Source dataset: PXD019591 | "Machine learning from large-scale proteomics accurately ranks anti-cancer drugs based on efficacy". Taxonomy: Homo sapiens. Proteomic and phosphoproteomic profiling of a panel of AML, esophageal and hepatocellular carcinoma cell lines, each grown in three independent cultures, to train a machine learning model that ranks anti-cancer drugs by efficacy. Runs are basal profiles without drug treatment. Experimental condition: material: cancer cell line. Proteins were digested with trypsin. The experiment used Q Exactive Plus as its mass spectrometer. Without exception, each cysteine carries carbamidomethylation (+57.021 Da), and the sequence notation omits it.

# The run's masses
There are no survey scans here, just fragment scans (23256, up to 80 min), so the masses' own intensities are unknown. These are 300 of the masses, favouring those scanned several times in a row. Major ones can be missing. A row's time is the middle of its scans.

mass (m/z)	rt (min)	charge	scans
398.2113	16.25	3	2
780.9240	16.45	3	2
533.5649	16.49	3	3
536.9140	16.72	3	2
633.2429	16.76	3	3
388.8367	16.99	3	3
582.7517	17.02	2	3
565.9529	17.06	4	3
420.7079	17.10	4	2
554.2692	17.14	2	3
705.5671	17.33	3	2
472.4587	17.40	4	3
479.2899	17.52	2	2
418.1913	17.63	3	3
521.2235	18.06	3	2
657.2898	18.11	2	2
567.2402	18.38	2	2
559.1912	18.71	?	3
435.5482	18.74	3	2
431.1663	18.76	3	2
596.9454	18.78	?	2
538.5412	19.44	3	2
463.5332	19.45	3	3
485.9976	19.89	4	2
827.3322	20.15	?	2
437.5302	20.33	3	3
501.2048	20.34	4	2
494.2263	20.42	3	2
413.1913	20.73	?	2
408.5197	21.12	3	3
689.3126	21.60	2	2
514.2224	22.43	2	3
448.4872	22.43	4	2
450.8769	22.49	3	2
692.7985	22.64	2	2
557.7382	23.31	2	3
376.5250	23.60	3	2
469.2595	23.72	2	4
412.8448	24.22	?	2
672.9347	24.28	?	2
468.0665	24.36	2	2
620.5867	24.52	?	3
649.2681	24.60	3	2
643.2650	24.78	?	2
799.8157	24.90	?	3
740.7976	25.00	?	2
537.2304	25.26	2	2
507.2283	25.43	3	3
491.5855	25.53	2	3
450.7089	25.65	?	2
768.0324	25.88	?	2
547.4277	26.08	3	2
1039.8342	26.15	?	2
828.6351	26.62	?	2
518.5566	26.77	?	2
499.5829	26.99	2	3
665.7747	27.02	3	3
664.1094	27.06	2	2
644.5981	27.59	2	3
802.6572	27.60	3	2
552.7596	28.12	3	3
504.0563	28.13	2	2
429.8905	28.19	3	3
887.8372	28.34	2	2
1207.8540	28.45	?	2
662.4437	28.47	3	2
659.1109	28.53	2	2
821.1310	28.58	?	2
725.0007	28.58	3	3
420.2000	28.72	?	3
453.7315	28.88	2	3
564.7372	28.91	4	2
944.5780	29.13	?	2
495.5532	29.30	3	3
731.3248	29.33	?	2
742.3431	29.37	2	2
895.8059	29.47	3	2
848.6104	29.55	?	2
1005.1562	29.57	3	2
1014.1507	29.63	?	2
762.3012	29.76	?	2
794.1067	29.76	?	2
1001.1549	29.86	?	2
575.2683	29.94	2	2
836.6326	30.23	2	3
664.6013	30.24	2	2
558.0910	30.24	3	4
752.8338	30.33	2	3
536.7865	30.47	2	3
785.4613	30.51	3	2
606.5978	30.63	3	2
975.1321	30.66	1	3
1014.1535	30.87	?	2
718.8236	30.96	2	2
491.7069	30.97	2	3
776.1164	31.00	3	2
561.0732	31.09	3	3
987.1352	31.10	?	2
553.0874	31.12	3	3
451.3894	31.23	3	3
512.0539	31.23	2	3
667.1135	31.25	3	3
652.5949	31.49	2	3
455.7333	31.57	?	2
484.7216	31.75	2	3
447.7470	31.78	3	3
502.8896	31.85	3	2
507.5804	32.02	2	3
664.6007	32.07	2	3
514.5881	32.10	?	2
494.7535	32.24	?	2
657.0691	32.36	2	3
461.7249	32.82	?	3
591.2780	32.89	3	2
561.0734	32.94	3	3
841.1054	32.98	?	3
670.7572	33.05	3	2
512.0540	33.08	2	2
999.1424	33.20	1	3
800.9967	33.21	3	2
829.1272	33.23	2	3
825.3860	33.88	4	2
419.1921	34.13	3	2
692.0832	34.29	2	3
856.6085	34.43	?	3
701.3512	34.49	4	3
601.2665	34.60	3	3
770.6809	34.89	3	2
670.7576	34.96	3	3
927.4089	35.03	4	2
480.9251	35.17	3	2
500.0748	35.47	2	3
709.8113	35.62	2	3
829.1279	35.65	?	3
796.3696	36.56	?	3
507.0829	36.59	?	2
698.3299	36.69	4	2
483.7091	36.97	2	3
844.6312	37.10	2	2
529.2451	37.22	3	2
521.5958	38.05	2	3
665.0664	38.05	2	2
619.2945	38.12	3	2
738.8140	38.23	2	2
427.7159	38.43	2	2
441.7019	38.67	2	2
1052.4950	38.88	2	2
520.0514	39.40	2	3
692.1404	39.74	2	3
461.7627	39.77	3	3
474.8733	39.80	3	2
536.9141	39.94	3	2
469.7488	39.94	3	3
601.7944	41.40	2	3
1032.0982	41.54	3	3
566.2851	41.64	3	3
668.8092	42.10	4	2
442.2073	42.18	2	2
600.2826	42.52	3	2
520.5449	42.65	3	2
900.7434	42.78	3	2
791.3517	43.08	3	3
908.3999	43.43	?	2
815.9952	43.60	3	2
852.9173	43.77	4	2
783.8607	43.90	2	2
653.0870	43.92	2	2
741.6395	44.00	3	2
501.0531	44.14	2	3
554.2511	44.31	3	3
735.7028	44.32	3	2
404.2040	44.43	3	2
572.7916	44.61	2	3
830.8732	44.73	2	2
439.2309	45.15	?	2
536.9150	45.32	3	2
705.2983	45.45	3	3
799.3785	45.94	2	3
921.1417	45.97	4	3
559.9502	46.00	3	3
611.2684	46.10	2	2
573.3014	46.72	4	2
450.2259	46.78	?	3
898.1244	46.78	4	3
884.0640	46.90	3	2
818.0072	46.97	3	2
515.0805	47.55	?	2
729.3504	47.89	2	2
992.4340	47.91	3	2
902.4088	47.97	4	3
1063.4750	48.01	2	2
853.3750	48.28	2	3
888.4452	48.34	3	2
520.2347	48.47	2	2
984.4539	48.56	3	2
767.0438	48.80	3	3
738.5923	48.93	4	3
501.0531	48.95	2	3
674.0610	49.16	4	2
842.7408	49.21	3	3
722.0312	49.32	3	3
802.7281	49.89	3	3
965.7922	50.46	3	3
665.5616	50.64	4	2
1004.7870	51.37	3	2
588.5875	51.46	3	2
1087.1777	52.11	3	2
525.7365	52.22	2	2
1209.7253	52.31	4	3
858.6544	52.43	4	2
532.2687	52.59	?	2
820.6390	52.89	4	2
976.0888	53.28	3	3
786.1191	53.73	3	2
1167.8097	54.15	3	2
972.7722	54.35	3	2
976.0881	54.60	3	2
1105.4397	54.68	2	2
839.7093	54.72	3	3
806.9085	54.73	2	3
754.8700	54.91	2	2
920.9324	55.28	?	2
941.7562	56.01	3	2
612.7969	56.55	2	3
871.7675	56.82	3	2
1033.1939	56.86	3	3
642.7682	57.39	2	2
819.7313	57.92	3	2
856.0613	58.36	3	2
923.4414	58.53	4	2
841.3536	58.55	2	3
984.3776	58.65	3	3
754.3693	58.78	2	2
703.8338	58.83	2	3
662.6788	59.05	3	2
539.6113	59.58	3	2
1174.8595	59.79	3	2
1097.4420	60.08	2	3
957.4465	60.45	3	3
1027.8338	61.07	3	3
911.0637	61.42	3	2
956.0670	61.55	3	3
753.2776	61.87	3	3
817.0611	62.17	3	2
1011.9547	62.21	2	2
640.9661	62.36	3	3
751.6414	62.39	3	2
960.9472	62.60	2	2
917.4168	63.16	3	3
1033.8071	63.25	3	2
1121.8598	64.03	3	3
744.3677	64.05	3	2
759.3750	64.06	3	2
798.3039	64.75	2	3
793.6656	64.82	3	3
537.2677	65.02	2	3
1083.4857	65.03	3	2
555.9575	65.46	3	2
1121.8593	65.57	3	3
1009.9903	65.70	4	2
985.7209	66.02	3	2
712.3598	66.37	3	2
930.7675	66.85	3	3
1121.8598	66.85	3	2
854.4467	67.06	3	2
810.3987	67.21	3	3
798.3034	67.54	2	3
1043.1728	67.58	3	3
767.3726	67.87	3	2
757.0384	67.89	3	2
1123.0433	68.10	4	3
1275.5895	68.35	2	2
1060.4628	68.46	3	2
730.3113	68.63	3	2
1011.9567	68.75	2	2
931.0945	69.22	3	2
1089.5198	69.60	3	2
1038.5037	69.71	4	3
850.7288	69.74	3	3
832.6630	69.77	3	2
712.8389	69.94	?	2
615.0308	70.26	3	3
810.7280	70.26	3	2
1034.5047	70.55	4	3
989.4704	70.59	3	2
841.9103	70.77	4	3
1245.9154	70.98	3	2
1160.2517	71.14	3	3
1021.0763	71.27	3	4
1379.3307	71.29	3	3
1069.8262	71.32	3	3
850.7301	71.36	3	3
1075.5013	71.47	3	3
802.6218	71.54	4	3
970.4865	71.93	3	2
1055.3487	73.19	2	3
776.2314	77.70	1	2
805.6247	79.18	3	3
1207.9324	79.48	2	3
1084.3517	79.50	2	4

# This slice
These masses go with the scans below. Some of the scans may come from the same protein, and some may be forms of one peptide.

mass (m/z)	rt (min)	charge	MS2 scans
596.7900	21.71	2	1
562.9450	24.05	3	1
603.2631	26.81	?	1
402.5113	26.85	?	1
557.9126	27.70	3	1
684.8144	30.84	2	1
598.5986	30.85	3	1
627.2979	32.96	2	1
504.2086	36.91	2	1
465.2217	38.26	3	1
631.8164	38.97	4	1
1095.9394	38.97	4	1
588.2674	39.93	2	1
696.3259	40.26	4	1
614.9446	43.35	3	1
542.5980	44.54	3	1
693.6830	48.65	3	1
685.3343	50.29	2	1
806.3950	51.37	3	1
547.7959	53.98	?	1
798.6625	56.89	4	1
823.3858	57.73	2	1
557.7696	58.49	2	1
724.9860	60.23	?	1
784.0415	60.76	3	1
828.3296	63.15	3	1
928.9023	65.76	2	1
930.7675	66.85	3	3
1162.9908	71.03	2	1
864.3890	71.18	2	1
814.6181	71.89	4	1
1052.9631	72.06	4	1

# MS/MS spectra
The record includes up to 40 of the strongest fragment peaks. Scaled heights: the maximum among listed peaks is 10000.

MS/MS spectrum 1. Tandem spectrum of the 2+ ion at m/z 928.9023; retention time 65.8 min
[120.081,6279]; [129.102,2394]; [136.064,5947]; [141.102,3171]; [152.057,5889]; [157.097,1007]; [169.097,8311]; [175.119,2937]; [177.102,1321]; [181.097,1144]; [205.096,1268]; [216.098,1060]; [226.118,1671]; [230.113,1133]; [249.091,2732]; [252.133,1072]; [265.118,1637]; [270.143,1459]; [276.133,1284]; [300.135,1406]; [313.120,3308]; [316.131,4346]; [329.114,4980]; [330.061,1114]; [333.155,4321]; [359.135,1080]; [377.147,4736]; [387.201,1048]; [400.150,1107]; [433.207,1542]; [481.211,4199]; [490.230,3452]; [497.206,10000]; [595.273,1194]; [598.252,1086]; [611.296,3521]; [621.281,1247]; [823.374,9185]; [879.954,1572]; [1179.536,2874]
Top hit: unknown

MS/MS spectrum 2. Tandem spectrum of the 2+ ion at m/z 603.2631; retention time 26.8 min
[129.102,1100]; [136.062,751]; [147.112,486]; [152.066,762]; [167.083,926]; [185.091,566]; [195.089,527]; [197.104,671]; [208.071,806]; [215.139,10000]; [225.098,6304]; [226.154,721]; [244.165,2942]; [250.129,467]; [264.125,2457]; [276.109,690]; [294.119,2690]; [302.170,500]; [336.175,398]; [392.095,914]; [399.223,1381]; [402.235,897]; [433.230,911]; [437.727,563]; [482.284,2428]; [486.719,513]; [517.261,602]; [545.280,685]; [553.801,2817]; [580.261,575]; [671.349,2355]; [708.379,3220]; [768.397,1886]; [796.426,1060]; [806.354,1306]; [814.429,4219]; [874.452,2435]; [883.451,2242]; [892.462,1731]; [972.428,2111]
Top hit: SHS[Phospho]PSIDGTPK
Assignment confidence: 99%
Identified fragments: 129.102 is y1-H2O; 147.112 is y1; 197.104 is a2; 225.098 is b2; 226.154 is y2-H2O; 244.165 is y2; 250.129 is y5-H2O^2; 294.119 is b3-H3PO4; 392.095 is b3; 402.235 is y4; 517.261 is y5; 796.426 is y8-H2O; 814.429 is y8; 883.451 is y9-H3PO4

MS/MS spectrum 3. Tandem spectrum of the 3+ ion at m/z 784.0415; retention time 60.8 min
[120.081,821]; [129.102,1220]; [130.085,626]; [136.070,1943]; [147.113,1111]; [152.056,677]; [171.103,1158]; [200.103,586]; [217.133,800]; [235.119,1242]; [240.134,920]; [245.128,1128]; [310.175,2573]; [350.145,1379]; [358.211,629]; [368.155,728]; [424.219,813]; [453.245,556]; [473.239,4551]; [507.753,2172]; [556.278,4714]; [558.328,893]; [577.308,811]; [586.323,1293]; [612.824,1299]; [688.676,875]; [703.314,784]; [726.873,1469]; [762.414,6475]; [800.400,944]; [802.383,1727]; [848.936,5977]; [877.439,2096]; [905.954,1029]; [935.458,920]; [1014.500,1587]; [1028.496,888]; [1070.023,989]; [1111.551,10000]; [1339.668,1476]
Top hit: IGS[Phospho]TTNPFLDIPHDPNAAVYK
Assignment confidence: 70%
Lower-ranked matches: IGST[Phospho]TNPFLDIPHDPNAAVYK (15%); IGSTT[Phospho]NPFLDIPHDPNAAVYK (10%)
Identified fragments (top candidate): 120.081 is F immonium; 129.102 is y1-H2O; 130.085 is y1-NH3; 147.113 is y1; 217.133 is PF-CO internal; 235.119 is PH internal; 240.134 is b3-H3PO4; 245.128 is PF internal; 310.175 is y2; 350.145 is PHD internal; 358.211 is PFL internal; 453.245 is PNAAV internal; 473.239 is PFLD internal; 507.753 is y9^2; 556.278 is y10^2; 586.323 is PFLDI internal; 612.824 is y11^2; 726.873 is y13^2; 762.414 is y7; 800.400 is y14^2; 848.936 is y15^2; 877.439 is y8; 905.954 is y16^2; 1014.500 is y9; 1028.496 is b10-H3PO4; 1070.023 is y20-H3PO4^2; 1111.551 is y10; 1339.668 is y12

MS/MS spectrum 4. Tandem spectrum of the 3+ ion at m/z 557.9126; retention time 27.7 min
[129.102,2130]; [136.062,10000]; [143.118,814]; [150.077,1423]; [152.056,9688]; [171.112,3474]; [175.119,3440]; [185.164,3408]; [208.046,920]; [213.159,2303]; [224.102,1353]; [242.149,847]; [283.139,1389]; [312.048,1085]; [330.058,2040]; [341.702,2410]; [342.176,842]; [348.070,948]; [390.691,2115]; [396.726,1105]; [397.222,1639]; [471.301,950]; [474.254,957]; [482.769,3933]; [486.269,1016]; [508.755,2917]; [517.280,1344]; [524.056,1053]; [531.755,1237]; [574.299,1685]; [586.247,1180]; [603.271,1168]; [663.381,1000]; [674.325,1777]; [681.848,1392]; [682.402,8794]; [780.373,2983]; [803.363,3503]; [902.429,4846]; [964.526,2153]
Top hit: LGASNS[Phospho]PGQPNS[Phospho]VKR
Assignment confidence: 70%
Lower-ranked matches: LGAS[Phospho]NSPGQPNS[Phospho]VKR (20%)
Identified fragments (top candidate): 143.118 is a2; 171.112 is b2; 175.119 is y1; 242.149 is b3; 283.139 is PGQ internal; 341.702 is y6-H3PO4^2; 390.691 is y6^2; 471.301 is y4-H3PO4; 482.769 is y9-H3PO4^2; 531.755 is y9^2; 682.402 is y6-H3PO4; 780.373 is y6; 964.526 is y9-H3PO4

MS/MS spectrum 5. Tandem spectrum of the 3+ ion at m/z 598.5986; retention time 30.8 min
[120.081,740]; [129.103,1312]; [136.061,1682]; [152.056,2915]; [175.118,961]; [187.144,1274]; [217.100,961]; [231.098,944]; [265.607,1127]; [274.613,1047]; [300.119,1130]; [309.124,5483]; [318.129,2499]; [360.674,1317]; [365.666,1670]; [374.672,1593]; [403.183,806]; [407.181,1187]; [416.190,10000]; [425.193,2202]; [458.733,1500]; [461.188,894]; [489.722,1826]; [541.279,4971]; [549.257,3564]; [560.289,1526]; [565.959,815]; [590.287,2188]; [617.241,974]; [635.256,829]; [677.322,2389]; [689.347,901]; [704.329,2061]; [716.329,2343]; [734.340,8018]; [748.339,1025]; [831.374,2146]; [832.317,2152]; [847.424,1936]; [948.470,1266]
Top hit: HADHSSLTLGSGSS[Phospho]TTR
Assignment confidence: 35%
Lower-ranked matches: HADHSSLTLGSGS[Phospho]STTR (35%); HADHSSLTLGSGSST[Phospho]TR (15%); HADHSSLTLGSGSSTT[Phospho]R (10%)
Identified fragments (top candidate): 175.118 is y1; 231.098 is b4^2; 265.607 is b5-H2O^2; 274.613 is b5^2; 309.124 is b6-H2O^2; 318.129 is b6^2; 365.666 is b7-H2O^2; 374.672 is b7^2; 416.190 is b8-H2O^2; 425.193 is b8^2; 461.188 is b4; 590.287 is y6-H3PO4; 617.241 is b6-H2O; 635.256 is b6; 677.322 is y7-H3PO4; 734.340 is y8-H3PO4; 748.339 is b7; 831.374 is b8-H2O; 832.317 is y8; 847.424 is y9-H3PO4; 948.470 is y10-H3PO4

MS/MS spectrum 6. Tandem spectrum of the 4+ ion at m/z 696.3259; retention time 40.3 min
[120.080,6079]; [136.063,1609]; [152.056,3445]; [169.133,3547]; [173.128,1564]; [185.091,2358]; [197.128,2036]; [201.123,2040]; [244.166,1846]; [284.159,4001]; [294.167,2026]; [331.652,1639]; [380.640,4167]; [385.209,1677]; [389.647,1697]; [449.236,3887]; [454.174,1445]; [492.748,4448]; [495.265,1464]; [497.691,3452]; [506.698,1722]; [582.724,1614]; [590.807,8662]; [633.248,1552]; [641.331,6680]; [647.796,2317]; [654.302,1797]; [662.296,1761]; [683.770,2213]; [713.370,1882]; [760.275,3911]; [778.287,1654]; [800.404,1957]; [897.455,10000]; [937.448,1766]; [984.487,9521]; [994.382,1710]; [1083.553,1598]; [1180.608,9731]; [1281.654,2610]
Top hit: RHS[Phospho]SETFSSTTTVTPVSPSFAHNPK
Assignment confidence: 55%
Lower-ranked matches: RHSS[Phospho]ETFSSTTTVTPVSPSFAHNPK (45%)
Identified fragments (top candidate): 120.080 is F immonium; 169.133 is PV-CO internal; 173.128 is TV-CO internal; 185.091 is SP internal; 197.128 is PV internal; 201.123 is TV internal; 244.166 is y2; 284.159 is PVS internal; 294.167 is b2; 380.640 is b6-H2O^2; 385.209 is TPVS internal; 389.647 is b6^2; 449.236 is y8^2; 454.174 is b7-H2O^2; 492.748 is y9^2; 495.265 is y4; 497.691 is b8-H2O^2; 506.698 is b8^2; 590.807 is y11^2; 641.331 is y12^2; 654.302 is PSFAHN internal; 713.370 is y6; 760.275 is b6-H2O; 778.287 is b6; 800.404 is y7; 897.455 is y8; 984.487 is y9; 994.382 is b8-H2O; 1083.553 is y10; 1180.608 is y11; 1281.654 is y12

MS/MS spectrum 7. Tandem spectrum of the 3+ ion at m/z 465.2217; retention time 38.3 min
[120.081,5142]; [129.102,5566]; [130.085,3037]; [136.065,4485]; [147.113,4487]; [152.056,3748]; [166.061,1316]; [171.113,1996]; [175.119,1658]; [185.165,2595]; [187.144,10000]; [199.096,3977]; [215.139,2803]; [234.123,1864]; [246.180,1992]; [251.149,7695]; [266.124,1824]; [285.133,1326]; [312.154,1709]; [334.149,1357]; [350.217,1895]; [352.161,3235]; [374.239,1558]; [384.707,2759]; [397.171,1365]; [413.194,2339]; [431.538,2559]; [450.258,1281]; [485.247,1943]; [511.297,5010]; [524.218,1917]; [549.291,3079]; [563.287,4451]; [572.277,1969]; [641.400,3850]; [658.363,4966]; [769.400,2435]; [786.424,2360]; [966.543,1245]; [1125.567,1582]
Top hit: TPS[Phospho]EIQFHQVK
Assignment confidence: 80%
Lower-ranked matches: T[Phospho]PSEIQFHQVK (15%)
Identified fragments (top candidate): 120.081 is F immonium; 129.102 is y1-H2O; 130.085 is y1-NH3; 147.113 is y1; 171.113 is a2; 246.180 is y2; 374.239 is y3; 397.171 is b4-H3PO4; 413.194 is QFH internal; 431.538 is y10^3; 450.258 is y7^2; 511.297 is y4; 549.291 is y9-H3PO4^2; 658.363 is y5; 769.400 is y6-NH3; 786.424 is y6

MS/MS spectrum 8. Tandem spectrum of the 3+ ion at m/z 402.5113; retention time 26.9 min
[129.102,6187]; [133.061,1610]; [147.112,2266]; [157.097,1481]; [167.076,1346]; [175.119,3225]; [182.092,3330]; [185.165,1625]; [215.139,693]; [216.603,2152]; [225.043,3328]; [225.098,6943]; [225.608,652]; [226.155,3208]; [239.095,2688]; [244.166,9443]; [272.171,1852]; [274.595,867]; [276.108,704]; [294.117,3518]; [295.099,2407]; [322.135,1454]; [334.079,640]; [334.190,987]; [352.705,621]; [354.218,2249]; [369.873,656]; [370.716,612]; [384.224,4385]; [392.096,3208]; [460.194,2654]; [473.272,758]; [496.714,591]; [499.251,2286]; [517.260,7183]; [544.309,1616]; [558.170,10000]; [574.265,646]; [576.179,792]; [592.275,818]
The same neutral mass as scan 2, at another charge and at about the same time. Recurring here: scan 2's b2, b3, y1, y2 and y5.
Top hit: SHS[Phospho]PSIDGTPK
Assignment confidence: 98%
Identified fragments: 129.102 is y1-H2O; 147.112 is y1; 225.098 is b2; 226.155 is y2-H2O; 244.166 is y2; 294.117 is b3-H3PO4; 384.224 is y4-H2O; 392.096 is b3; 499.251 is y5-H2O; 517.260 is y5; 558.170 is b5-H2O; 576.179 is b5

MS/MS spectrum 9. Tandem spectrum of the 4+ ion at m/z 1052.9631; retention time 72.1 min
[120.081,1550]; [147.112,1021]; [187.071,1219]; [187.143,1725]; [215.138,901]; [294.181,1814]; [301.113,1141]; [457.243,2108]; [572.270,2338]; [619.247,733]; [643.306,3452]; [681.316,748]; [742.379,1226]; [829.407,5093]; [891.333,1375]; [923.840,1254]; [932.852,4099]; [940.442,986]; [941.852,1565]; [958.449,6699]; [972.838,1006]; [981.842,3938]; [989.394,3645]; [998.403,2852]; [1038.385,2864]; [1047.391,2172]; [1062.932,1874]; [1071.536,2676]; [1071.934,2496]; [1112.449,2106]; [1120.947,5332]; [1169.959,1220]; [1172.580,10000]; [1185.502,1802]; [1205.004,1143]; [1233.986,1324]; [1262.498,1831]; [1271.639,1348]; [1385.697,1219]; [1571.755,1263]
Top hit: DQGSRHDS[Phospho]EQDNSDNNTIFVQGLGENVTIESVADYFK
Assignment confidence: 50%
Lower-ranked matches: DQGS[Phospho]RHDSEQDNSDNNTIFVQGLGENVTIESVADYFK (35%); DQGSRHDSEQDNS[Phospho]DNNTIFVQGLGENVTIESVADYFK (10%)
Identified fragments (top candidate): 120.081 is F immonium; 147.112 is y1; 187.071 is GE internal; 187.143 is TI-CO internal; 215.138 is TI internal; 294.181 is y2; 301.113 is b3; 457.243 is y3; 572.270 is y4; 619.247 is b11-H3PO4^2; 643.306 is y5; 742.379 is y6; 829.407 is y7; 891.333 is b16-H3PO4^2; 940.442 is y8-H2O; 941.852 is b17-H3PO4^2; 958.449 is y8; 981.842 is b17-H2O^2; 998.403 is b18-H3PO4^2; 1038.385 is b18-H2O^2; 1047.391 is b18^2; 1071.536 is y9; 1071.934 is b19-H3PO4^2; 1172.580 is y10; 1185.502 is b21-H3PO4^2; 1271.639 is y11; 1385.697 is y12; 1571.755 is y14

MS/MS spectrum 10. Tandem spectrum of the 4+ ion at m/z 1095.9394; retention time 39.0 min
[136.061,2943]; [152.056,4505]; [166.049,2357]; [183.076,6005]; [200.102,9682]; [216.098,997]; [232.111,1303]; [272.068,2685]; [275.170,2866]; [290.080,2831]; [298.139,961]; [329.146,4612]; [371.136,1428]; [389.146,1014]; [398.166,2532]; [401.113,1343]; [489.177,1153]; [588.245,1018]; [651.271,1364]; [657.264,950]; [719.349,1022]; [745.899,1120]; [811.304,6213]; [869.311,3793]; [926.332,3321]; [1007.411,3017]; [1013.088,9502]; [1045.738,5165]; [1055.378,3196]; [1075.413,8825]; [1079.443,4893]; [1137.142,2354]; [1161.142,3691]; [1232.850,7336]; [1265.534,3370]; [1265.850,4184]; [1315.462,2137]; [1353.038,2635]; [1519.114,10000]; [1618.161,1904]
Top hit: AQECVSQASSPTPPHGYAHQPALMHS[Phospho]ESMEEDCSCEGAK
Assignment confidence: 45%
Lower-ranked matches: AQECVSQASSPTPPHGYAHQPALMHSES[Phospho]MEEDCSCEGAK (45%)
Identified fragments (top candidate): 183.076 is b2-NH3; 200.102 is b2; 216.098 is SQ internal; 272.068 is EC-H2O internal; 275.170 is y3; 290.080 is EC internal; 329.146 is b3; 371.136 is ECV-H2O internal; 389.146 is ECV internal; 489.177 is b4; 588.245 is b5; 651.271 is y6; 657.264 is b6-H2O; 811.304 is y7; 869.311 is y15-H3PO4^2; 926.332 is y8; 1045.738 is y27^3; 1055.378 is y9; 1075.413 is y19-H3PO4^2; 1315.462 is y11; 1519.114 is y27-H3PO4^2; 1618.161 is y29-H3PO4^2

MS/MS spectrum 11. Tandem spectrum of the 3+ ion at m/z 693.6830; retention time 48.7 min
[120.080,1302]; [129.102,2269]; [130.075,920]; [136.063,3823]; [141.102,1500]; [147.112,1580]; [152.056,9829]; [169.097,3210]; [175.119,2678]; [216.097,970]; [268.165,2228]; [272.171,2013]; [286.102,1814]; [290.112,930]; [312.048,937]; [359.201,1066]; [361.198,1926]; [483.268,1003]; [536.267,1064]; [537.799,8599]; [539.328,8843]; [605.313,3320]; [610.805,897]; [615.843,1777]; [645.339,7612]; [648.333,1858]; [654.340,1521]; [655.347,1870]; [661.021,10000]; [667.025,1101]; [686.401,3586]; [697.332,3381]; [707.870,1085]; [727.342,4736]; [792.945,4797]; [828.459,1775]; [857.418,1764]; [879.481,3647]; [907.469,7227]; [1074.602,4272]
Top hit: RGASQAS[Phospho]GPLPGPHFPLPGR
Assignment confidence: 40%
Lower-ranked matches: RGAS[Phospho]QASGPLPGPHFPLPGR (20%)
Identified fragments (top candidate): 120.080 is F immonium; 175.119 is y1; 216.097 is SQ internal; 268.165 is GPL internal; 536.267 is PGPHF internal; 537.799 is y10^2; 539.328 is y5; 648.333 is b14-H3PO4^2; 661.021 is precursor-H3PO4^3; 686.401 is y6; 697.332 is b14^2; 907.469 is b10-H3PO4; 1074.602 is y10

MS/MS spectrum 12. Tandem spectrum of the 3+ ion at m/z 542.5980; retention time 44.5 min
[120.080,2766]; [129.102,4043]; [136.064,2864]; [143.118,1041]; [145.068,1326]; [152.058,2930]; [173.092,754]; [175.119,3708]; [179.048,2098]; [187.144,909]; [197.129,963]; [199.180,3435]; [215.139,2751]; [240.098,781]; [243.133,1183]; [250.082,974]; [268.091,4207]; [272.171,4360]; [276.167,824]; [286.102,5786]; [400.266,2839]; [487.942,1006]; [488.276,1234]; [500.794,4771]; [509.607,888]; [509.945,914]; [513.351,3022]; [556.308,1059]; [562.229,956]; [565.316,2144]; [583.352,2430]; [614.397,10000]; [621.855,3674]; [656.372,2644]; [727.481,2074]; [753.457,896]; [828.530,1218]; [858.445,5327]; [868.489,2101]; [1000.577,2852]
Top hit: S[Phospho]SELEGDTITLKPR
Assignment confidence: 55%
Lower-ranked matches: SS[Phospho]ELEGDTITLKPR (45%)
Identified fragments (top candidate): 175.119 is y1; 187.144 is TI-CO internal; 197.129 is TI-H2O internal; 215.139 is TI internal; 243.133 is EL internal; 272.171 is y2; 286.102 is b3-H3PO4; 400.266 is y3; 500.794 is y9^2; 513.351 is y4; 556.308 is y10-H2O^2; 565.316 is y10^2; 614.397 is y5; 621.855 is y11^2; 727.481 is y6; 828.530 is y7; 1000.577 is y9

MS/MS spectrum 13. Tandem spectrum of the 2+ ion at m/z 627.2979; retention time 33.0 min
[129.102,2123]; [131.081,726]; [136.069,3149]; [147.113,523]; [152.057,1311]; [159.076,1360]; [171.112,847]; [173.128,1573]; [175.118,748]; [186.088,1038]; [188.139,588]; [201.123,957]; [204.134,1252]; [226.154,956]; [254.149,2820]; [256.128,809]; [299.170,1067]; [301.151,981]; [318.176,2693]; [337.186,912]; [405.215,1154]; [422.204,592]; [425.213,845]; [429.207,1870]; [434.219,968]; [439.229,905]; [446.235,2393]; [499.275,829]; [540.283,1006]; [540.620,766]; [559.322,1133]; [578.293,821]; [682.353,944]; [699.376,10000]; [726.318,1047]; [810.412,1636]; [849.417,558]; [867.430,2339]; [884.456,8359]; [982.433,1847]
Top hit: ASLGQAS[Phospho]IQNGK
Assignment confidence: 99%
Identified fragments: 129.102 is y1-H2O; 131.081 is a2; 147.113 is y1; 159.076 is b2; 171.112 is LG internal; 173.128 is SL-CO internal; 186.088 is GQ internal; 201.123 is SL internal; 204.134 is y2; 254.149 is b3-H2O; 299.170 is LGQ internal; 301.151 is y3-NH3; 318.176 is y3; 429.207 is y4-NH3; 439.229 is b5-H2O; 446.235 is y4; 499.275 is y10-H3PO4^2; 559.322 is y5; 699.376 is y7-H3PO4; 726.318 is y6; 884.456 is y9-H3PO4; 982.433 is y9

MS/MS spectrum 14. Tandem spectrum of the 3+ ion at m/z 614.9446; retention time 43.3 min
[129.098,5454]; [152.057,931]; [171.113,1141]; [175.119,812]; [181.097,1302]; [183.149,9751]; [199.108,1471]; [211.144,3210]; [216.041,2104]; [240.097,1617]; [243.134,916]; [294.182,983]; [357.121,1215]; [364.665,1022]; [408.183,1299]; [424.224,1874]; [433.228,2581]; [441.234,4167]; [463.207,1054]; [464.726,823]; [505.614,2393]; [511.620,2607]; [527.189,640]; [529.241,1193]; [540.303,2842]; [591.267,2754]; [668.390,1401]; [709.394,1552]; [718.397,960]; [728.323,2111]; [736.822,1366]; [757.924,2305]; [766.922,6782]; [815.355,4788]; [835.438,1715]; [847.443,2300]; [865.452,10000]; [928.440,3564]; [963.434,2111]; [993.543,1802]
Top hit: EQLY[Phospho]STILSHQCQR
Assignment confidence: 75%
Lower-ranked matches: EQLYS[Phospho]TILSHQCQR (20%)
Identified fragments (top candidate): 175.119 is y1; 216.041 is Y(ph) immonium; 240.097 is b2-H2O; 364.665 is y5^2; 408.183 is y6^2; 463.207 is y3; 464.726 is y7^2; 529.241 is y12^3; 591.267 is y4; 728.323 is y5; 736.822 is y11^2; 815.355 is y6; 928.440 is y7

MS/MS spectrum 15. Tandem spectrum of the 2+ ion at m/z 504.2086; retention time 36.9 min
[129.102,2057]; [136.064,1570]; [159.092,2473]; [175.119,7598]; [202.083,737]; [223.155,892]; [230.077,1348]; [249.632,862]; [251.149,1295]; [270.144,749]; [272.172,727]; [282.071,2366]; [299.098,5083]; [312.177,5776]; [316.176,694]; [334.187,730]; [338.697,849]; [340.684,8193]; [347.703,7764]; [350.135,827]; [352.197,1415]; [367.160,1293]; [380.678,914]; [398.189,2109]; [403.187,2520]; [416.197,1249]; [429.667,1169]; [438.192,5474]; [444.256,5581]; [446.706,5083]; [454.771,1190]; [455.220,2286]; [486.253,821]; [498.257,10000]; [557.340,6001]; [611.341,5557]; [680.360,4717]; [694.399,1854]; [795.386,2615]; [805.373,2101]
Top hit: NDS[Phospho]LWHR
Assignment confidence: 99%
Identified fragments: 159.092 is W immonium; 175.119 is y1; 202.083 is a2; 230.077 is b2; 299.098 is b3-H3PO4; 312.177 is y2; 340.684 is y5-H3PO4^2; 455.220 is precursor-H3PO4^2; 498.257 is y3; 611.341 is y4; 680.360 is y5-H3PO4; 795.386 is y6-H3PO4

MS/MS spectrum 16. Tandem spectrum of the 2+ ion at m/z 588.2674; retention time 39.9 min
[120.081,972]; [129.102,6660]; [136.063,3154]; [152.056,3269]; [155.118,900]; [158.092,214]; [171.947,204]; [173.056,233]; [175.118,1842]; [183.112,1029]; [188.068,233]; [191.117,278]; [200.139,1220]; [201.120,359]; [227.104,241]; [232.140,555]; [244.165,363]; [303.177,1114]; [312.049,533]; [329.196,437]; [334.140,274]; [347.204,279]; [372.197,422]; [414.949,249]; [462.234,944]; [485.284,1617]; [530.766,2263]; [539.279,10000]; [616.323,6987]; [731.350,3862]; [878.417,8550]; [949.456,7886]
Top hit: KAFDMIS[Phospho]QR
Assignment confidence: 99%
Identified fragments: 120.081 is F immonium; 158.092 is y1-NH3; 175.118 is y1; 183.112 is b2-NH3; 200.139 is b2; 303.177 is y2; 329.196 is b3-H2O; 334.140 is AFD internal; 347.204 is b3; 372.197 is y3-H3PO4; 462.234 is b4; 485.284 is y4-H3PO4; 539.279 is precursor-H3PO4^2; 616.323 is y5-H3PO4; 731.350 is y6-H3PO4; 878.417 is y7-H3PO4; 949.456 is y8-H3PO4

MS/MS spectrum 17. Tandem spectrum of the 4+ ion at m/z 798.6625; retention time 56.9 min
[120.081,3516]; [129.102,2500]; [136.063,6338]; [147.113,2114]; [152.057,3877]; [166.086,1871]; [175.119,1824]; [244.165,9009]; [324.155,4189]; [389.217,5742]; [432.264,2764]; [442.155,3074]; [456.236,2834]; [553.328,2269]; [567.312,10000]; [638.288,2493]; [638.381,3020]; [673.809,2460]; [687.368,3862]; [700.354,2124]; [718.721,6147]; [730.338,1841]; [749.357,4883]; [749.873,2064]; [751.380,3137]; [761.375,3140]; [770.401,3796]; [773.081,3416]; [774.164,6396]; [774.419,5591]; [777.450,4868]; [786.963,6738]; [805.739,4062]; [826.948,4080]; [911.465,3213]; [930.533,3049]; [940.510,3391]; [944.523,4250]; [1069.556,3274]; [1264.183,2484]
Top hit: AVRPTRLS[Phospho]LEGLPSLPSMHEYPLPPEPK
Assignment confidence: 90%
Identified fragments: 129.102 is y1-H2O; 147.113 is y1; 244.165 is y2; 324.155 is PPE internal; 432.264 is b8-H3PO4^2; 553.328 is b10-H3PO4^2; 567.312 is y5; 638.381 is b12-H3PO4^2; 687.368 is b12^2; 751.380 is b20^3; 761.375 is y13^2; 770.401 is b14-H2O^2; 774.164 is precursor-H3PO4^4; 774.419 is precursor-H3PO4^4 M+1; 777.450 is y7; 786.963 is b15-H3PO4^2; 805.739 is b21^3; 826.948 is b15-H2O^2; 940.510 is y8; 944.523 is b18-H3PO4^2; 1069.556 is y9; 1264.183 is b23-H3PO4^2

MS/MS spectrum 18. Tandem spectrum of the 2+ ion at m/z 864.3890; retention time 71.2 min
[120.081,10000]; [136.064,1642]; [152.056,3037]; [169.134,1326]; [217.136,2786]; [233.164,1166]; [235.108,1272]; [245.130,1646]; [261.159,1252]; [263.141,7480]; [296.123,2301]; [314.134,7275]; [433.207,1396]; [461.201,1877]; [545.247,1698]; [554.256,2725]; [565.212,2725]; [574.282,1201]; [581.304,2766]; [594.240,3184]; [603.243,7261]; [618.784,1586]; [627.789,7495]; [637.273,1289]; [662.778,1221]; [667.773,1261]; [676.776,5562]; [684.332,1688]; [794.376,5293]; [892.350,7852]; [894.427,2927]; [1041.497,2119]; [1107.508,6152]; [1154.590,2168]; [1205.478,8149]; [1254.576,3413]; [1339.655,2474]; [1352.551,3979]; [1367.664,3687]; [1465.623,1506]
Top hit: SGS[Phospho]PRPTEPTDFLML
Assignment confidence: 50%
Lower-ranked matches: S[Phospho]GSPRPTEPTDFLML (40%)
Identified fragments (top candidate): 120.081 is F immonium; 233.164 is FL-CO internal; 245.130 is y2-H2O; 261.159 is FL internal; 263.141 is y2; 296.123 is PTD-H2O internal; 314.134 is PTD internal; 461.201 is PTDF internal; 554.256 is b11-H3PO4^2; 565.212 is b5; 574.282 is PTDFL internal; 581.304 is PRPTE internal; 594.240 is b11-H2O^2; 603.243 is b11^2; 627.789 is b12-H3PO4^2; 667.773 is b12-H2O^2; 676.776 is b12^2; 684.332 is b13-H3PO4^2; 794.376 is b8-H3PO4; 892.350 is b8; 1107.508 is b11-H3PO4; 1205.478 is b11; 1254.576 is b12-H3PO4; 1352.551 is b12; 1367.664 is b13-H3PO4; 1465.623 is b13

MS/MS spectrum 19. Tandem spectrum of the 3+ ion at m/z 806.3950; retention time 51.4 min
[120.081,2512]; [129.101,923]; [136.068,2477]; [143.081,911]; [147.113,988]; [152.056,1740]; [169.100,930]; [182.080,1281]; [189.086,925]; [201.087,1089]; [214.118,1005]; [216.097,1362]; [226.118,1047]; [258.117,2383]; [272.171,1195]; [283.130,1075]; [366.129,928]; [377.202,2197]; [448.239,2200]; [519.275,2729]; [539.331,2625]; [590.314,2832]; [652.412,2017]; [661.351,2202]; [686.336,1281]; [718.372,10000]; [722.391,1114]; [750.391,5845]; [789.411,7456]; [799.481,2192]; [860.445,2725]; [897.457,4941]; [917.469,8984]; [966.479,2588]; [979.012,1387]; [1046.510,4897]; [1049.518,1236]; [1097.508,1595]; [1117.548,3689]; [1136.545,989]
Top hit: LRSS[Phospho]LIFSTSQAEGAAGAAAATEK
Assignment confidence: 55%
Lower-ranked matches: LRS[Phospho]SLIFSTSQAEGAAGAAAATEK (40%)
Identified fragments (top candidate): 120.081 is F immonium; 129.101 is y1-H2O; 143.081 is AA internal; 147.113 is y1; 189.086 is ST internal; 201.087 is AE internal; 214.118 is AAA internal; 216.097 is SQ internal; 377.202 is y3; 448.239 is y4; 519.275 is y5; 539.331 is b5-H3PO4; 590.314 is y6; 652.412 is b6-H3PO4; 661.351 is y7; 686.336 is b12^2; 718.372 is y8; 722.391 is a6; 750.391 is b6; 789.411 is y9; 799.481 is b7-H3PO4; 860.445 is y10; 897.457 is b7; 917.469 is y11; 966.479 is b8-H2O; 1046.510 is y12; 1117.548 is y13

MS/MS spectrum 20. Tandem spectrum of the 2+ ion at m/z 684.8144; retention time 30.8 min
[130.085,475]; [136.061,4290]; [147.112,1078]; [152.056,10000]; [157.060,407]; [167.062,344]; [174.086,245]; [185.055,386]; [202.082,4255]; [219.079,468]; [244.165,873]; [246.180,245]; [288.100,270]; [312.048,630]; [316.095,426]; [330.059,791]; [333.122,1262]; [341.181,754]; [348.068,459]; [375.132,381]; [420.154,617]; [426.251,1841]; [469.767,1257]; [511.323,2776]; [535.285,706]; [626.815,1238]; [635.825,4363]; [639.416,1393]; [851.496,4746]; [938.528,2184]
Top hit: SNMSPDKPVS[Phospho]VK
Assignment confidence: 99%
Identified fragments: 130.085 is y1-NH3; 147.112 is y1; 174.086 is a2; 185.055 is b2-NH3; 202.082 is b2; 219.079 is MS internal; 246.180 is y2; 316.095 is b3-NH3; 333.122 is b3; 341.181 is PDK internal; 420.154 is b4; 426.251 is y8-H3PO4^2; 469.767 is y9-H3PO4^2; 511.323 is y5-H3PO4; 535.285 is y10-H3PO4^2; 635.825 is precursor-H3PO4^2; 639.416 is y6-H3PO4; 851.496 is y8-H3PO4; 938.528 is y9-H3PO4

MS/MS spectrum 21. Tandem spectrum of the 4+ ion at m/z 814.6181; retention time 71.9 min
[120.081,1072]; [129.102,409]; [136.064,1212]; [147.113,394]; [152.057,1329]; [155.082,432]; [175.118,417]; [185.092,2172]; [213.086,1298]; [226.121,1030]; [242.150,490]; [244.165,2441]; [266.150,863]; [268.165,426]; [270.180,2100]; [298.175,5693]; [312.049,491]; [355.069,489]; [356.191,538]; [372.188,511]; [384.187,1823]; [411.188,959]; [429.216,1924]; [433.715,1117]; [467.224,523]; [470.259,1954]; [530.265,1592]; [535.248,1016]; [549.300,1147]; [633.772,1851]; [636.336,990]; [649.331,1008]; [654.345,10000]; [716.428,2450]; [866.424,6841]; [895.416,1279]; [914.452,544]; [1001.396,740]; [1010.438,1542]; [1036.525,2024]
Top hit: [Acetyl]-AALMTPGT[Phospho]GAPPAPGDFSGEGSQGLPDPSPEPK
Assignment confidence: 35%
Lower-ranked matches: [Acetyl]-AALMTPGTGAPPAPGDFS[Phospho]GEGSQGLPDPSPEPK (30%); [Acetyl]-AALMTPGTGAPPAPGDFSGEGS[Phospho]QGLPDPSPEPK (20%)
Identified fragments (top candidate): 120.081 is F immonium; 129.102 is y1-H2O; 147.113 is y1; 155.082 is PG internal; 185.092 is b2; 213.086 is PD internal; 244.165 is y2; 266.150 is APP internal; 268.165 is GLP internal; 270.180 is a3; 298.175 is b3; 411.188 is PSPE internal; 429.216 is b4; 433.715 is y8^2; 470.259 is y4; 530.265 is b5; 535.248 is PPAPGD internal; 636.336 is y6-H2O; 654.345 is y6; 866.424 is y8; 1036.525 is y10

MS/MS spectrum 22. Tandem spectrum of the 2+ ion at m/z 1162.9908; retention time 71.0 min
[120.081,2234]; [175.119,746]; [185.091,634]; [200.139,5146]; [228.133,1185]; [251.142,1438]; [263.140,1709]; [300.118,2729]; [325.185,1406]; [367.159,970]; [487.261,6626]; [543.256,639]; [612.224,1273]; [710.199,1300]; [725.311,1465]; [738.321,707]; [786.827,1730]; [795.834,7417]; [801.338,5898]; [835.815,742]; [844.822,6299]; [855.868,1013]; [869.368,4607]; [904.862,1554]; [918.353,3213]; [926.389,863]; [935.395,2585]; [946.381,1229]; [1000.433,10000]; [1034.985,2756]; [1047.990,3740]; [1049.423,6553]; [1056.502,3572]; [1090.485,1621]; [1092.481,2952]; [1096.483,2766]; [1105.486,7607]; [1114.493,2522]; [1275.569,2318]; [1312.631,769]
Top hit: NLPSDS[Phospho]QDLGQHGLEEDFML
Assignment confidence: 65%
Lower-ranked matches: NLPS[Phospho]DSQDLGQHGLEEDFML (25%)
Identified fragments (top candidate): 120.081 is F immonium; 200.139 is a2; 228.133 is b2; 263.140 is y2; 300.118 is PSD internal; 325.185 is b3; 710.199 is PSDS[Phospho]QD internal; 1000.433 is y18-H3PO4^2; 1049.423 is y18^2; 1090.485 is y9; 1275.569 is y11

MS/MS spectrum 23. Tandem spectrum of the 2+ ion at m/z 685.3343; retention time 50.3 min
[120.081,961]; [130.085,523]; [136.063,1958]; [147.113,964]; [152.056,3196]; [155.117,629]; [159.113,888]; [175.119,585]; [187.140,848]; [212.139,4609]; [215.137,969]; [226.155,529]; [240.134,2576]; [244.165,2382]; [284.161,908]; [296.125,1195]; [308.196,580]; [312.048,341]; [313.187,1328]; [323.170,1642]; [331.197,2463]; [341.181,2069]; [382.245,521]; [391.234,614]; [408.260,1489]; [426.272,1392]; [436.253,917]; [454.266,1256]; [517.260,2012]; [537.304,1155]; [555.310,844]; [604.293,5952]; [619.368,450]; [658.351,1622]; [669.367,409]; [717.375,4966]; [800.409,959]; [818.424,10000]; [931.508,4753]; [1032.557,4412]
Top hit: GS[Phospho]LTLTISGESPK
Assignment confidence: 98%
Identified fragments: 130.085 is y1-NH3; 147.113 is y1; 215.137 is LT internal; 226.155 is y2-H2O; 240.134 is b3-H3PO4; 244.165 is y2; 313.187 is y3-H2O; 331.197 is y3; 341.181 is b4-H3PO4; 454.266 is b5-H3PO4; 517.260 is y5; 555.310 is b6-H3PO4; 604.293 is y6; 717.375 is y7; 800.409 is y8-H2O; 818.424 is y8; 931.508 is y9; 1032.557 is y10

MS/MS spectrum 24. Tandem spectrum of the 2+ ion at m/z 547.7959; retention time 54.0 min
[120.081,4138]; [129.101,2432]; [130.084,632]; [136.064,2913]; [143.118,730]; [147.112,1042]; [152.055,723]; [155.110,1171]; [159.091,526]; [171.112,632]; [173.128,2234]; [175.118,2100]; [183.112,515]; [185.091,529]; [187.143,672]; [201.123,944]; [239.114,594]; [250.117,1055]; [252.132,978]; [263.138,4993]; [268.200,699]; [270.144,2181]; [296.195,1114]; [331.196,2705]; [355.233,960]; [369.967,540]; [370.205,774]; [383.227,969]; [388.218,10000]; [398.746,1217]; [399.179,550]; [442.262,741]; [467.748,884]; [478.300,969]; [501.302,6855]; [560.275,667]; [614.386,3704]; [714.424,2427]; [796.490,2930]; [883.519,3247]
Top hit: LSS[Phospho]LIIGPSK
Assignment confidence: 98%
Identified fragments: 129.101 is y1-H2O; 130.084 is y1-NH3; 143.118 is IG-CO internal; 147.112 is y1; 171.112 is IG internal; 173.128 is a2; 183.112 is b2-H2O; 185.091 is PS internal; 201.123 is b2; 270.144 is b3-H3PO4; 331.196 is y3; 355.233 is y7-H2O^2; 370.205 is y4-H2O; 383.227 is b4-H3PO4; 388.218 is y4; 398.746 is y8-H3PO4^2; 442.262 is y9-H3PO4^2; 501.302 is y5; 614.386 is y6; 796.490 is y8-H3PO4; 883.519 is y9-H3PO4

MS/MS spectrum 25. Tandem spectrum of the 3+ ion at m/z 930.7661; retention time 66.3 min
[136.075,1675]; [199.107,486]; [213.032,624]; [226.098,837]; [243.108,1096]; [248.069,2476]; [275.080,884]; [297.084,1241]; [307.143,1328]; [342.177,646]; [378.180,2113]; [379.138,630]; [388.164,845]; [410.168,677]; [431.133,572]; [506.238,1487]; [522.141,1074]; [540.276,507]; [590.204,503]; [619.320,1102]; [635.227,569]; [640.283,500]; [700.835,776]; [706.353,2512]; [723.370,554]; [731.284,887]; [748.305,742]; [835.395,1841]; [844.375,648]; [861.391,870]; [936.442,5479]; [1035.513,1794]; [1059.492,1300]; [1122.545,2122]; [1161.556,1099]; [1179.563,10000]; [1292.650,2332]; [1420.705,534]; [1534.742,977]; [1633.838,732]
Top hit: unassigned

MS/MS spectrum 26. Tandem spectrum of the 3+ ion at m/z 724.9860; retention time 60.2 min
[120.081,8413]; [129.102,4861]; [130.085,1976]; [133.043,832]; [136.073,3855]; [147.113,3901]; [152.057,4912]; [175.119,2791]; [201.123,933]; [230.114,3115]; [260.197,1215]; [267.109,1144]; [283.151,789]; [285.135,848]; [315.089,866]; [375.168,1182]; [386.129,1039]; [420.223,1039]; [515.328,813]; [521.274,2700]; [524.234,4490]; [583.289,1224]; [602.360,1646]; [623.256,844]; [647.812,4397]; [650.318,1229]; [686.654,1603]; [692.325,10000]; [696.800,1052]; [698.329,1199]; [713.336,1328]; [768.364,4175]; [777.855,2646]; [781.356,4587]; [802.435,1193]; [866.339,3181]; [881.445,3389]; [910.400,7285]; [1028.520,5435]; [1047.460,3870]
Top hit: RGS[Phospho]LEENLFHEMETCLK
Assignment confidence: 99%
Identified fragments: 120.081 is F immonium; 129.102 is y1-H2O; 130.085 is y1-NH3; 133.043 is C(cam) immonium; 147.113 is y1; 260.197 is y2; 267.109 is HE internal; 283.151 is b3-H3PO4; 285.135 is FH internal; 375.168 is TCL internal; 420.223 is y3; 521.274 is y4; 524.234 is y8^2; 583.289 is b10-H3PO4^2; 623.256 is b5; 647.812 is b11-H3PO4^2; 650.318 is y5; 692.325 is precursor-H3PO4^3; 696.800 is b11^2; 713.336 is b12-H3PO4^2; 768.364 is b7-H3PO4; 777.855 is b13-H3PO4^2; 781.356 is y6; 866.339 is b7; 881.445 is b8-H3PO4; 910.400 is y7; 1028.520 is b9-H3PO4; 1047.460 is y8

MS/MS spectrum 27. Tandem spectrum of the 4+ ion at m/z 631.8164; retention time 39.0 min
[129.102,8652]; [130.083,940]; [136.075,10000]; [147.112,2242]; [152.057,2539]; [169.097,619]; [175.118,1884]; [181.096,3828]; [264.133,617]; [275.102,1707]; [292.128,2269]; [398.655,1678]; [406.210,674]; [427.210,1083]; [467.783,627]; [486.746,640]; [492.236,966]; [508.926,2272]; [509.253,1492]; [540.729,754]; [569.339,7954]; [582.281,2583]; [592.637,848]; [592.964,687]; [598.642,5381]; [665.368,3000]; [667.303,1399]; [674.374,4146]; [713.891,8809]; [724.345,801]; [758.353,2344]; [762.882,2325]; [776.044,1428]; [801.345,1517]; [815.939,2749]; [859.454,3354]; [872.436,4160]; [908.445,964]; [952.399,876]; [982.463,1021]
Top hit: KAPSTSHSGFPPVANGPRS[Phospho]PPSLR
Assignment confidence: 90%
Identified fragments: 175.118 is y1; 292.128 is SGF internal; 427.210 is b9^2; 492.236 is b10-NH3^2; 508.926 is y14^3; 569.339 is y5; 665.368 is y13-H3PO4^2; 713.891 is y14-H3PO4^2; 762.882 is y14^2; 815.939 is y16-H3PO4^2; 859.454 is y17-H3PO4^2; 908.445 is y17^2; 982.463 is b10-H2O

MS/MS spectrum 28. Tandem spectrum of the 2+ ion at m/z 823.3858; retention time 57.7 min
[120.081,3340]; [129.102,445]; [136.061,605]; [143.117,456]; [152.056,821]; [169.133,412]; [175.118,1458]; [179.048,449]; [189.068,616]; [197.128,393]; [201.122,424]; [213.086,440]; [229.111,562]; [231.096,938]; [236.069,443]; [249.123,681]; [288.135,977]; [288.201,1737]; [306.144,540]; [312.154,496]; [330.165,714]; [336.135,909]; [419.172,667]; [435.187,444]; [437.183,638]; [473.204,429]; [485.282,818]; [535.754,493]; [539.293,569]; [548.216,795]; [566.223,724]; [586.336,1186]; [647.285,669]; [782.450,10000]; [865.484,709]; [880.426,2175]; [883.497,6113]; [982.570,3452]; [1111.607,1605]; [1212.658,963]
Top hit: MGFTEVTPVTGAS[Phospho]LR
Assignment confidence: 95%
Identified fragments: 120.081 is F immonium; 169.133 is PV-CO internal; 175.118 is y1; 189.068 is b2; 197.128 is PV internal; 201.122 is VT internal; 213.086 is TE-H2O internal; 231.096 is TE internal; 249.123 is FT internal; 288.135 is GFT-H2O internal; 288.201 is y2; 306.144 is GFT internal; 312.154 is TEV-H2O internal; 330.165 is TEV internal; 336.135 is b3; 419.172 is b4-H2O; 435.187 is GFTE internal; 437.183 is b4; 485.282 is y5-H3PO4; 548.216 is b5-H2O; 566.223 is b5; 647.285 is b6-H2O; 782.450 is y8-H3PO4; 880.426 is y8; 883.497 is y9-H3PO4; 982.570 is y10-H3PO4; 1111.607 is y11-H3PO4; 1212.658 is y12-H3PO4

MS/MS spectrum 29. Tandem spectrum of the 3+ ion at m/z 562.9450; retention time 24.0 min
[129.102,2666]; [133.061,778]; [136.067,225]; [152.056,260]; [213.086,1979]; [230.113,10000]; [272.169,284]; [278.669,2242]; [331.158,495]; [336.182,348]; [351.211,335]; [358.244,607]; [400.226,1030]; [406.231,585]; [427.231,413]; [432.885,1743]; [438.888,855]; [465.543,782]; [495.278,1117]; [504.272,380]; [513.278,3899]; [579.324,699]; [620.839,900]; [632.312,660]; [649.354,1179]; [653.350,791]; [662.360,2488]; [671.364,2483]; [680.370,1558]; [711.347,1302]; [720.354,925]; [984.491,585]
Top hit: KTKPPRPDS[Phospho]PATTPN
Assignment confidence: 90%
Identified fragments: 133.061 is y1; 213.086 is y2-NH3; 230.113 is y2; 331.158 is y3; 351.211 is PPR internal; 358.244 is b3; 495.278 is b9-H3PO4^2; 579.324 is b11-H3PO4^2; 680.370 is b13-H3PO4^2; 720.354 is b13-H2O^2

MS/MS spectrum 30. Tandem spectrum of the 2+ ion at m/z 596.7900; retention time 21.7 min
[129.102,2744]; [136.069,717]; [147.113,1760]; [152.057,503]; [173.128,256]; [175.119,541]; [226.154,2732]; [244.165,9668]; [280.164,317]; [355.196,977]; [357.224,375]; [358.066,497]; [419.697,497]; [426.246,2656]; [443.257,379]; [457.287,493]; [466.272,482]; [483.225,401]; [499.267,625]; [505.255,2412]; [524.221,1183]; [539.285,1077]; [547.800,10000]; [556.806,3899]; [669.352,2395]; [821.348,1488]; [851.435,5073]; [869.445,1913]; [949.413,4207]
Top hit: LSRS[Phospho]PEAQPK
Assignment confidence: 95%
Identified fragments: 129.102 is y1-H2O; 147.113 is y1; 173.128 is a2; 226.154 is y2-H2O; 244.165 is y2; 355.196 is y3-NH3; 357.224 is b3; 426.246 is b4-H3PO4; 443.257 is y4; 524.221 is b4; 547.800 is precursor-H3PO4^2; 669.352 is y6; 821.348 is b7; 851.435 is b8-H3PO4; 949.413 is b8

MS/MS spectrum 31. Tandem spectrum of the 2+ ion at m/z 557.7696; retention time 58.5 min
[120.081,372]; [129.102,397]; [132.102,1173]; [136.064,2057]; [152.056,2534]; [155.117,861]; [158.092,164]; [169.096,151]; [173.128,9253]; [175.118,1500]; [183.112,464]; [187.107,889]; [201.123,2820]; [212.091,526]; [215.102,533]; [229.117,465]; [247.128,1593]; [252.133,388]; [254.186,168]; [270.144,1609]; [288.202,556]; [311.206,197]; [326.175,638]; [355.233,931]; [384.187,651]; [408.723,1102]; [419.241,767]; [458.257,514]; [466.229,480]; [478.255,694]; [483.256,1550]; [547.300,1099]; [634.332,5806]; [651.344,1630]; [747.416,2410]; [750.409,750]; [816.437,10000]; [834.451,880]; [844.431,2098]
Top hit: TVS[Phospho]LSQMLR
Assignment confidence: 99%
Identified fragments: 158.092 is y1-NH3; 173.128 is a2; 175.118 is y1; 183.112 is b2-H2O; 201.123 is b2; 270.144 is b3-H3PO4; 288.202 is y2; 408.723 is y7-H3PO4^2; 419.241 is y3; 458.257 is y8-H3PO4^2; 547.300 is y4; 634.332 is y5; 747.416 is y6; 816.437 is y7-H3PO4

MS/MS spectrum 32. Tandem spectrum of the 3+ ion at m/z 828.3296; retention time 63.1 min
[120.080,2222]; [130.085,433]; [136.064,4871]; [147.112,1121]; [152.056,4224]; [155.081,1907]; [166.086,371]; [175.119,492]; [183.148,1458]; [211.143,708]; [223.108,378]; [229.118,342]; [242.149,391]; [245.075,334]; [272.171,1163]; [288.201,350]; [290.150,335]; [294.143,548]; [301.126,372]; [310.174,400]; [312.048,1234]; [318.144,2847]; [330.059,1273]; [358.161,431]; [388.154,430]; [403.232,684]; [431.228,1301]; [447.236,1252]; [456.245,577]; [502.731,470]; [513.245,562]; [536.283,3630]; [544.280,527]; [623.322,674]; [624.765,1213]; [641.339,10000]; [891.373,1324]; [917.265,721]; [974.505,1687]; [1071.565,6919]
Top hit: S[Phospho]QSS[Phospho]S[Phospho]QGDNPLAPGYLPPHYK
Assignment confidence: 30%
Lower-ranked matches: S[Phospho]QS[Phospho]SS[Phospho]QGDNPLAPGYLPPHYK (25%); S[Phospho]QS[Phospho]S[Phospho]SQGDNPLAPGYLPPHYK (20%); SQS[Phospho]S[Phospho]S[Phospho]QGDNPLAPGYLPPHYK (5%)
Identified fragments (top candidate): 130.085 is y1-NH3; 147.112 is y1; 155.081 is PG internal; 183.148 is PL-CO internal; 211.143 is PL internal; 301.126 is HY internal; 310.174 is y2; 318.144 is PGY internal; 431.228 is PGYL internal; 447.236 is y3; 536.283 is y9^2; 544.280 is y4; 641.339 is y5; 974.505 is y8; 1071.565 is y9

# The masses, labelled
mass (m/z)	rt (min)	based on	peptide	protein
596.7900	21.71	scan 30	LSRS[Phospho]PEAQPK	ADAR
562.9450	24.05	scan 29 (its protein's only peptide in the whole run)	KTKPPRPDS[Phospho]PATTPN	ELF1 (rests on one peptide)
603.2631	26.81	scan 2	SHS[Phospho]PSIDGTPK	PAPOLG
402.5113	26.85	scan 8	SHS[Phospho]PSIDGTPK	PAPOLG
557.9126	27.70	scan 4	LGASNS[Phospho]PGQPNS[Phospho]VKR (site uncertain)	RBM25
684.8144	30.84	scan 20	SNMSPDKPVS[Phospho]VK	SLC4A7 (or a close relative)
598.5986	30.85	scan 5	HADHSSLTLGSGSS[Phospho]TTR (site uncertain)	HUWE1
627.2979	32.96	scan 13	ASLGQAS[Phospho]IQNGK	MARK2
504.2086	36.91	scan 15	NDS[Phospho]LWHR	MFF
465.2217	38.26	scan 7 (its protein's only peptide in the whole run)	TPS[Phospho]EIQFHQVK (site uncertain)	MAP4K2 (rests on one peptide)
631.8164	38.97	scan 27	KAPSTSHSGFPPVANGPRS[Phospho]PPSLR	MAP1S
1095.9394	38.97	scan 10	AQECVSQASSPTPPHGYAHQPALMHS[Phospho]ESMEEDCSCEGAK (site uncertain)	SIK3
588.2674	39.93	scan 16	KAFDMIS[Phospho]QR	GIPC1
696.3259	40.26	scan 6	RHS[Phospho]SETFSSTTTVTPVSPSFAHNPK (site uncertain)	IRS2
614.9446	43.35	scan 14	EQLY[Phospho]STILSHQCQR (site uncertain)	GPSM3
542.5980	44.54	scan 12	S[Phospho]SELEGDTITLKPR (site uncertain)	MARK2
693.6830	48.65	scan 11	RGASQAS[Phospho]GPLPGPHFPLPGR (only a guess)	TRIP6, if the peptide is right
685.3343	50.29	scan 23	GS[Phospho]LTLTISGESPK	FAM83H
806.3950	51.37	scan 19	LRSS[Phospho]LIFSTSQAEGAAGAAAATEK (site uncertain)	FAM83H
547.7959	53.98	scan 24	LSS[Phospho]LIIGPSK	LARP4B
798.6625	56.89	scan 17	AVRPTRLS[Phospho]LEGLPSLPSMHEYPLPPEPK	IRS2
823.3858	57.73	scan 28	MGFTEVTPVTGAS[Phospho]LR	ADAR
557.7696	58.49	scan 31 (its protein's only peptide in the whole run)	TVS[Phospho]LSQMLR	FAM114A1 (rests on one peptide)
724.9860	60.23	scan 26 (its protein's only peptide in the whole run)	RGS[Phospho]LEENLFHEMETCLK	CD163L1 (rests on one peptide)
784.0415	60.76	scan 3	IGS[Phospho]TTNPFLDIPHDPNAAVYK (site uncertain)	PSD3
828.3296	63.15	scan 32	S[Phospho]QSS[Phospho]S[Phospho]QGDNPLAPGYLPPHYK (site uncertain)	FAM83H
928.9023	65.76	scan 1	unknown	-
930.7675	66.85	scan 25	unknown	-
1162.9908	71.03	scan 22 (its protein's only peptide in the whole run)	NLPSDS[Phospho]QDLGQHGLEEDFML (site uncertain)	SRGN (rests on one peptide)
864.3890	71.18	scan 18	SGS[Phospho]PRPTEPTDFLML (site uncertain)	CEP131
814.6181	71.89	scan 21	[Acetyl]-AALMTPGT[Phospho]GAPPAPGDFSGEGSQGLPDPSPEPK (site uncertain)	TYMP
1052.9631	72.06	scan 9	DQGSRHDS[Phospho]EQDNSDNNTIFVQGLGENVTIESVADYFK (site uncertain)	FUS

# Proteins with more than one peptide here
- Scans 6 and 17: 2 peptides of Insulin receptor substrate 2 (IRS2, Q9Y4H2). These scans cover residues 887-914 and 1146-1170 of its 1338 residues.
- Scans 12 and 13: 2 peptides of Serine/threonine-protein kinase MARK2 (MARK2, Q7KZI7). These scans cover residues 365-378 and 492-503 of its 788 residues.
- Scans 19, 23 and 32: 3 peptides of Protein FAM83H (FAM83H, Q6ZRV2). These scans cover residues 5-25, 682-705 and 935-947 of its 1179 residues.
- Scans 28 and 30: 2 peptides of Double-stranded RNA-specific adenosine deaminase (ADAR, P55265). These scans cover residues 802-816 and 822-831 of its 1226 residues.